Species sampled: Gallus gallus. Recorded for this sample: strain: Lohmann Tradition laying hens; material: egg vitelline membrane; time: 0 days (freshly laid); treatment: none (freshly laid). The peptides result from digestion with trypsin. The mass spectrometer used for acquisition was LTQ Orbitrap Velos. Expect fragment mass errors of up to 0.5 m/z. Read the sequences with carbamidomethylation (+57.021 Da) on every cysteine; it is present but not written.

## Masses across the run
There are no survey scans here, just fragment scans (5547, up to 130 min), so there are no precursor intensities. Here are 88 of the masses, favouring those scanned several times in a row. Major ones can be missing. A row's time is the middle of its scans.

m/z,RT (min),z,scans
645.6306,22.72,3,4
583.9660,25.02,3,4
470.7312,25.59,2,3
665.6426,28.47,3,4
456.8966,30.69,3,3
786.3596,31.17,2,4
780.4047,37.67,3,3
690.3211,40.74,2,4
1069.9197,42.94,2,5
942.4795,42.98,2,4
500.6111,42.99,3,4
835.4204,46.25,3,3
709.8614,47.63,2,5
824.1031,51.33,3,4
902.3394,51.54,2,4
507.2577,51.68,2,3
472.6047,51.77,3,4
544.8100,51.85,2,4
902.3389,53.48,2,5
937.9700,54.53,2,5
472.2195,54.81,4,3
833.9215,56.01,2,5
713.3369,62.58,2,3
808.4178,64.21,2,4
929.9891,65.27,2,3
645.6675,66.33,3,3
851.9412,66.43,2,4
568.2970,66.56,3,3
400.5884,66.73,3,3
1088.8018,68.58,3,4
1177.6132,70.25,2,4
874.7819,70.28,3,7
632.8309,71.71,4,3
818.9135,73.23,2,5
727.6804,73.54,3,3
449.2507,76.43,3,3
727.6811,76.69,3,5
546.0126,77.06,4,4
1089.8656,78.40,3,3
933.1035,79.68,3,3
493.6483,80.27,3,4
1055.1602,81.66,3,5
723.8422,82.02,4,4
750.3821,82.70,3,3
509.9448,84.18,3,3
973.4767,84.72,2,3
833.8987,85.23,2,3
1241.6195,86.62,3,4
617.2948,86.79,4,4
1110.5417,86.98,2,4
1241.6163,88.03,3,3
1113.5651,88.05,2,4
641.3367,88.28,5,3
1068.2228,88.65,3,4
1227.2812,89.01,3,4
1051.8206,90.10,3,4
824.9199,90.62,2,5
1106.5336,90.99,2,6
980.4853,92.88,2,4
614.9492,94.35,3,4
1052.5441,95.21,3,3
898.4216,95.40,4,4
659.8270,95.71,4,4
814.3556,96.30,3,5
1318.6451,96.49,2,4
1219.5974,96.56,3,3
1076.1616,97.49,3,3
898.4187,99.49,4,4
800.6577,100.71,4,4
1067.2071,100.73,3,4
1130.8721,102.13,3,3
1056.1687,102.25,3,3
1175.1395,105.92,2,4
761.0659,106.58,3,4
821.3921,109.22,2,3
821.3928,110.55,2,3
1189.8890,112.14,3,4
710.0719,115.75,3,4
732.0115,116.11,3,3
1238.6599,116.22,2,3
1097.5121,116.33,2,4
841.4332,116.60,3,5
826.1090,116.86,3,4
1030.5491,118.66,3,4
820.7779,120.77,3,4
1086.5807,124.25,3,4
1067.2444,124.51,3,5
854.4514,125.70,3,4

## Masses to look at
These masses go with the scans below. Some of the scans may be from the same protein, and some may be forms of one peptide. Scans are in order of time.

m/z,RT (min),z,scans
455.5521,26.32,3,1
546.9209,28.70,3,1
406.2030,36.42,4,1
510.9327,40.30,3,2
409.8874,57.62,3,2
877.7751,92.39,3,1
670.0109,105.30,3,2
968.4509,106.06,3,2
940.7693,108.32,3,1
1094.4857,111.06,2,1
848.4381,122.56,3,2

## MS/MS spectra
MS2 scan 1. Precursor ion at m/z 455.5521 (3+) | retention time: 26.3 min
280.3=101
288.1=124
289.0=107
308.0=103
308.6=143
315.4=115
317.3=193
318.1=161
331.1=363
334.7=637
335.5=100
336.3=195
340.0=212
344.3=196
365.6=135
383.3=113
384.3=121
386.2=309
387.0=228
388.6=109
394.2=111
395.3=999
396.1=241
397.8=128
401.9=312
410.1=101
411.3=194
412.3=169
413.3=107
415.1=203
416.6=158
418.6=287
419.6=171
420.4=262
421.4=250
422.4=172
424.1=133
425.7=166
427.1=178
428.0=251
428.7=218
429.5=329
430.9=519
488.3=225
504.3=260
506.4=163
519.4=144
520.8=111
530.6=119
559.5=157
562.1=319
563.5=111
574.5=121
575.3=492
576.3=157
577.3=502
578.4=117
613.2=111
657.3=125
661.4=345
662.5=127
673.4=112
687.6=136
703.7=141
Peaks accounted for: none
Call: no reliable match

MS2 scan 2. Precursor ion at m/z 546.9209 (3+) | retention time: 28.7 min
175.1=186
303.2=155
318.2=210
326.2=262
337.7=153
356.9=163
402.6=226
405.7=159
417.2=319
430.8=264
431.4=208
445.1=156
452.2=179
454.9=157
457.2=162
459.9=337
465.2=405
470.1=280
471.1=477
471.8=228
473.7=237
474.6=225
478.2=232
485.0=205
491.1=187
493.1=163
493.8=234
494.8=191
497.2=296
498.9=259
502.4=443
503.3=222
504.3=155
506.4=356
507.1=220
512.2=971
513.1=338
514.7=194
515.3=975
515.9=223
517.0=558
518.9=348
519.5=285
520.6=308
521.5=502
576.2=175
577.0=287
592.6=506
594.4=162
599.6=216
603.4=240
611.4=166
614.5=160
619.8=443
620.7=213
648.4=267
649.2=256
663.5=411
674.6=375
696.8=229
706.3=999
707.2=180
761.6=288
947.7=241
Peaks accounted for: 175.1 = y1, 303.2 = y2, 337.7 = y5++, 417.2 = y3, 430.8 = y6++, 470.1 = b5-H2O, 471.1 = y11+++, 512.2 = y7++, 576.2 = y8++, 619.8 = y9++, 648.4 = y10++, 674.6 = y5, 706.3 = y11++
Call: EVDGSKYWEQNQR
Assignment confidence: 99%

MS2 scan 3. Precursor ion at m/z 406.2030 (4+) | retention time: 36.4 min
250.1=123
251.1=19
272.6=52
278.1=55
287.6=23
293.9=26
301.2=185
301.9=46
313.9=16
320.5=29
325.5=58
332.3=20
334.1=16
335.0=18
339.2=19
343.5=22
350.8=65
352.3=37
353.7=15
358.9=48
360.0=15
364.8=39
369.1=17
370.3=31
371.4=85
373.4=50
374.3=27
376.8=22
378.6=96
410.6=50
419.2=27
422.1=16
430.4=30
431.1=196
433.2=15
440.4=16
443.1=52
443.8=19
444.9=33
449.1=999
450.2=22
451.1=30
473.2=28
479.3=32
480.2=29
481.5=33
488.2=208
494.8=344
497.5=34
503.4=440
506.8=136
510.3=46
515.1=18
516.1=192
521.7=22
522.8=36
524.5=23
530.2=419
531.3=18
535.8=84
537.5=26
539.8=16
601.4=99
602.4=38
Peaks accounted for: 250.1 = a2, 278.1 = b2, 301.2 = y5++, 431.1 = y3, 449.1 = y11+++, 488.2 = y8++, 503.4 = y12+++, 601.4 = y5, 602.4 = y5 isotope
Call: NYDRVNCVGLFHK
Assignment confidence: 99%

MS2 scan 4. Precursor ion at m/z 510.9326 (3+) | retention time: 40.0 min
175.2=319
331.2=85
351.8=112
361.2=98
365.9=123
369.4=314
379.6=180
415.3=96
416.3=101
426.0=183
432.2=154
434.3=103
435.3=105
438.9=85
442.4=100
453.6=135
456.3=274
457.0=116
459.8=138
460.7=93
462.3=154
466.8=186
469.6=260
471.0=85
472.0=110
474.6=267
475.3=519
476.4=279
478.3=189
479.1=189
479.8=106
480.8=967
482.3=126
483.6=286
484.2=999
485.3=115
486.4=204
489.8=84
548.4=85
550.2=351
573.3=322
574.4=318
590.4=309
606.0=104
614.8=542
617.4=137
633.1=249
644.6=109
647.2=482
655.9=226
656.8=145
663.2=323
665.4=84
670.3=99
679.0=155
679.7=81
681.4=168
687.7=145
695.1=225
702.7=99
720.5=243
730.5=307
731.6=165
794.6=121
Peaks accounted for: 175.2 = y1, 331.2 = y2, 369.4 = y6++, 426.0 = y7++, 432.2 = y3, 550.2 = b9++ or y9++, 590.4 = y5, 614.8 = y10++, 679.0 = b11++, 681.4 = b5
Call: M[+15.9949]REFTLFSATRR
Assignment confidence: 99%

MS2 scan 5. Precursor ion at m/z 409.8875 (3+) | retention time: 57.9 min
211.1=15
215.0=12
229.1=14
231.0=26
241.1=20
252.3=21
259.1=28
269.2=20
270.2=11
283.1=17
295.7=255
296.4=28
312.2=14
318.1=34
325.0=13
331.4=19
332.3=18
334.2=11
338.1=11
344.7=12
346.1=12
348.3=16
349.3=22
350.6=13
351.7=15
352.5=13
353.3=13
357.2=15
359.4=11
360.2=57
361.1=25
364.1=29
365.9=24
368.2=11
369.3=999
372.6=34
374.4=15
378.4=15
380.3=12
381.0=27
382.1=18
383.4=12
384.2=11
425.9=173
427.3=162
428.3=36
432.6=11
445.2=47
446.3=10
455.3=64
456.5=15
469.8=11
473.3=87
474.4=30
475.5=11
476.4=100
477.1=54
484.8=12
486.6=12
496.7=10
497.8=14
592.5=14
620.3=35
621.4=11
Peaks accounted for: 259.1 = b2-H2O, 295.7 = y5++, 369.3 = y6++, 425.9 = y7++, 473.3 = b4-H2O, 474.4 = b4-H2O isotope, 476.4 = y8++, 620.3 = b5-H2O, 621.4 = b5-H2O isotope
Call: EFTLFSATRR
Assignment confidence: 99%

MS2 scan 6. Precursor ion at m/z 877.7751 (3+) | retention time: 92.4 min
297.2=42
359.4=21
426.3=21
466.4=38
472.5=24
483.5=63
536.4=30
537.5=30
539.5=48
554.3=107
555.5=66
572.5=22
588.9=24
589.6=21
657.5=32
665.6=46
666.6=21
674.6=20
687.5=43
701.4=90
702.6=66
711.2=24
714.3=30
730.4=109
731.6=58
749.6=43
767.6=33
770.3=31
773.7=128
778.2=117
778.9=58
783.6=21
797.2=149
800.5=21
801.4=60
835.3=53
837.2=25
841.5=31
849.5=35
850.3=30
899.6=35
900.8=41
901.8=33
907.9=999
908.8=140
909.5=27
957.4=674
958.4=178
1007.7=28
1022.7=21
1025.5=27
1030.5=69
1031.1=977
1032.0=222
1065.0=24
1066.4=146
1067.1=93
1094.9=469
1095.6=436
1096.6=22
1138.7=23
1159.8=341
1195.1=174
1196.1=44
Peaks accounted for: 297.2 = b3-H2O, 359.4 = y3, 472.5 = y4, 554.3 = b6-H2O, 701.4 = b7-H2O, 730.4 = y20+++, 749.6 = y13++, 778.2 = y14++ or b15++, 797.2 = y22+++, 801.4 = b8-NH3, 907.9 = y16++, 957.4 = y17++, 1066.4 = y19++, 1094.9 = y20++, 1195.1 = y22++
Call: ENAEGAFVVCGALHVAYNTRLPSR
Assignment confidence: 99%

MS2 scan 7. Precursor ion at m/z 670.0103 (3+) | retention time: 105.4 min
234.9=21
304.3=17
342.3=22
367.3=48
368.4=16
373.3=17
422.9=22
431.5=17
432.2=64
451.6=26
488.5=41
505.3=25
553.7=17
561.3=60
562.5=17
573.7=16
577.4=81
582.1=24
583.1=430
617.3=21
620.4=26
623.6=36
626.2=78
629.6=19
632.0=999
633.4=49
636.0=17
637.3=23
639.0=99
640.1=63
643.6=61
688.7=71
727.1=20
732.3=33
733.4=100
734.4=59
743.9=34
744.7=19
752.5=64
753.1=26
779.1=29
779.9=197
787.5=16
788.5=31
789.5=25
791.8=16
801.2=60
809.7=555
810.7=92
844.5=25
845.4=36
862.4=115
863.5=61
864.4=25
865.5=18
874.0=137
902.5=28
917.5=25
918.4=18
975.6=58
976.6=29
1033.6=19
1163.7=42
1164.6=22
Peaks accounted for: 432.2 = y3, 488.5 = y8++, 505.3 = b4, 561.3 = y4, 632.0 = y16+++, 633.4 = b5, 639.0 = y11++, 732.3 = b6, 733.4 = y6, 734.4 = y6 isotope, 752.5 = y13++, 779.9 = b14-H2O++, 809.7 = y14++, 862.4 = y7, 863.5 = y7 isotope, 902.5 = b8, 917.5 = b16++, 975.6 = y8, 976.6 = y8 isotope, 1033.6 = b9, 1163.7 = y10, 1164.6 = y10 isotope
Call: DFKNQVLGMLETAEKER
Assignment confidence: 99%

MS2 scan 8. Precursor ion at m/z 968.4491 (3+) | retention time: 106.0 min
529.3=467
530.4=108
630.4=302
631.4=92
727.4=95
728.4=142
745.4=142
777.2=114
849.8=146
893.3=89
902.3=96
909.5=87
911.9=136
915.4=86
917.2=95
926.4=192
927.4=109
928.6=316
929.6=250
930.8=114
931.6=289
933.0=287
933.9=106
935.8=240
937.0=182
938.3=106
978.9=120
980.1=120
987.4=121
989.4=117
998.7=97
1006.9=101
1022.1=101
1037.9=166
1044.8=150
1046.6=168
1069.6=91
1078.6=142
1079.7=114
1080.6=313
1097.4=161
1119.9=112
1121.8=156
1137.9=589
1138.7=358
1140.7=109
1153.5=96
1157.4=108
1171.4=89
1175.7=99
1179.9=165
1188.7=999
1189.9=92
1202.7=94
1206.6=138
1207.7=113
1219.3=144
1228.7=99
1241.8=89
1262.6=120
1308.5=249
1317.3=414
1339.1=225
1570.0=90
Peaks accounted for: 529.3 = y4, 530.4 = y4 isotope, 630.4 = y5, 631.4 = y5 isotope, 727.4 = y6-H2O, 728.4 = b13++ or y6-NH3, 745.4 = y6, 849.8 = b15++, 928.6 = b8, 1078.6 = y8, 1079.7 = y8 isotope, 1137.9 = b19++, 1140.7 = b10, 1206.6 = y9, 1207.7 = y9 isotope
Call: NICLAKLDPDSLDIEQM[+15.9949]WDTPCPR
Assignment confidence: 90%

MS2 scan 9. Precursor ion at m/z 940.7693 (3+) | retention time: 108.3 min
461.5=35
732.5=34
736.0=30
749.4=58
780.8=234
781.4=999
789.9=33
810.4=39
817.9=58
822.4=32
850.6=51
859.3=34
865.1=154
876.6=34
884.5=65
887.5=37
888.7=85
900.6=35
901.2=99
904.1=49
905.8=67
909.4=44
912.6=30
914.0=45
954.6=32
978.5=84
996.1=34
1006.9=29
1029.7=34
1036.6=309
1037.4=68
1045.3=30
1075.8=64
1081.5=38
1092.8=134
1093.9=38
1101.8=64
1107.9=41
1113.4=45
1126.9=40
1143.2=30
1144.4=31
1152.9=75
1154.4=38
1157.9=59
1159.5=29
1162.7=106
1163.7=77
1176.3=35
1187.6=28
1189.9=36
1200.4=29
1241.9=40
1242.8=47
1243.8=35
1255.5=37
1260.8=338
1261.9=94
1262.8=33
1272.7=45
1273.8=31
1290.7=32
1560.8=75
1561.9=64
Peaks accounted for: 749.4 = b6, 780.8 = y13++, 850.6 = b7, 865.1 = y15++, 978.5 = y8 or b8, 1036.6 = y18++, 1092.8 = b9 or y19-NH3++, 1143.2 = b20++, 1157.9 = y20++, 1260.8 = b11, 1261.9 = b11 isotope, 1560.8 = y13, 1561.9 = y13 isotope
Call: EVDYLETQNPAPPCVEVDEVLM[+15.9949]EK
Assignment confidence: 90%

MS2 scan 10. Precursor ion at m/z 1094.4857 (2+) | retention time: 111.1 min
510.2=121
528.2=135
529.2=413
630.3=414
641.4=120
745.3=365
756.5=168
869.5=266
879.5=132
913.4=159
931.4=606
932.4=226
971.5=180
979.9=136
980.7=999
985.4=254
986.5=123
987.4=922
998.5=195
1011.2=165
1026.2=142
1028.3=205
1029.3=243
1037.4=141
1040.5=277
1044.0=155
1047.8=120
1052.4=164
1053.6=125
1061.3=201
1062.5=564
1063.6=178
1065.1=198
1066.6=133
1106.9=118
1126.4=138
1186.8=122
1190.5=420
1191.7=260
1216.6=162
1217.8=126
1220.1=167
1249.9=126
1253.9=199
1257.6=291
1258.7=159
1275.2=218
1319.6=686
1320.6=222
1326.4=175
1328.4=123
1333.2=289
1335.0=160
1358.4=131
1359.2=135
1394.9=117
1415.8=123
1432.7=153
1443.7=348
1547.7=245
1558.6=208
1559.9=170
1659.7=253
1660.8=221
Compared with scan 8, the neutral mass is about 715.37 Da lighter. The peaks in common include that scan's y4, y5 and y6.
Peaks accounted for: 510.2 = b5-H2O, 528.2 = b5, 529.2 = y4, 630.3 = y5, 641.4 = b6, 745.3 = y6, 869.5 = b8, 913.4 = y7-H2O, 931.4 = y7, 932.4 = y7 isotope, 980.7 = y16++, 998.5 = b9, 1062.5 = y8, 1063.6 = y8 isotope, 1190.5 = y9, 1191.7 = y9 isotope, 1257.6 = b11, 1258.7 = b11 isotope, 1319.6 = y10, 1320.6 = y10 isotope, 1432.7 = y11, 1443.7 = b12, 1547.7 = y12, 1558.6 = b13, 1659.7 = b14, 1660.8 = y13
Call: LDPDSLDIEQMWDTPCPR
Assignment confidence: 99%

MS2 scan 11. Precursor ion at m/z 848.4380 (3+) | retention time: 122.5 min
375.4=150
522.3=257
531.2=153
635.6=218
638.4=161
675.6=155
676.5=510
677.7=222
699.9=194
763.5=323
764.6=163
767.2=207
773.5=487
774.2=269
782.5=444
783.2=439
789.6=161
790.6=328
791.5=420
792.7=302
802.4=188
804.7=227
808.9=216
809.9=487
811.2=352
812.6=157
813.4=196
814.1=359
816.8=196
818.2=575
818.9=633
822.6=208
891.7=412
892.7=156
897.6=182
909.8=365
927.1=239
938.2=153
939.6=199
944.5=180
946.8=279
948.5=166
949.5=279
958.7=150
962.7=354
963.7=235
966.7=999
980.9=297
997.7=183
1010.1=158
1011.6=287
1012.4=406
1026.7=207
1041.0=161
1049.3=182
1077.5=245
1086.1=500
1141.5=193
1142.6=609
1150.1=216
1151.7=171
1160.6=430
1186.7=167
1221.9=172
Peaks accounted for: 375.4 = y3, 635.6 = y5, 763.5 = y6, 764.6 = y6 isotope, 782.5 = y14++, 818.2 = y15++, 909.8 = b8, 948.5 = y17++, 980.9 = b9, 1049.3 = y19++
Call: FVSISDLFAPTDLGTESQIFISR
Assignment confidence: 90%

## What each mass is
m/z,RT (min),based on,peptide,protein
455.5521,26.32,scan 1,no label,-
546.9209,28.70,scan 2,EVDGSKYWEQNQR,Ovostatin (P20740)
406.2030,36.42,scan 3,NYDRVNCVGLFHK,Chicken beta-microseminoprotein-like 3 (A0A8M0FGD4)
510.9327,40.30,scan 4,M[+15.9949]REFTLFSATRR,OLFML3
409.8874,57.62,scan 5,EFTLFSATRR,OLFML3
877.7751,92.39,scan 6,ENAEGAFVVCGALHVAYNTRLPSR,OLFML3
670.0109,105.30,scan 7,DFKNQVLGMLETAEKER,OLFML3
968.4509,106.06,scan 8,NICLAKLDPDSLDIEQM[+15.9949]WDTPCPR,OLFML3
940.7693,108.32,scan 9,EVDYLETQNPAPPCVEVDEVLM[+15.9949]EK,OLFML3
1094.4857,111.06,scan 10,LDPDSLDIEQMWDTPCPR,OLFML3
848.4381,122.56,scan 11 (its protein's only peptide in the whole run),FVSISDLFAPTDLGTESQIFISR,GDI1 (rests on one peptide)

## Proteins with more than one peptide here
- Scans 4, 5, 6, 7, 8, 9 and 10: 7 peptides of Olfactomedin-like protein 3 (OLFML3, Q25C36). These scans cover residues 55-71, 91-114, 184-195 and 282-329 of its 392 residues.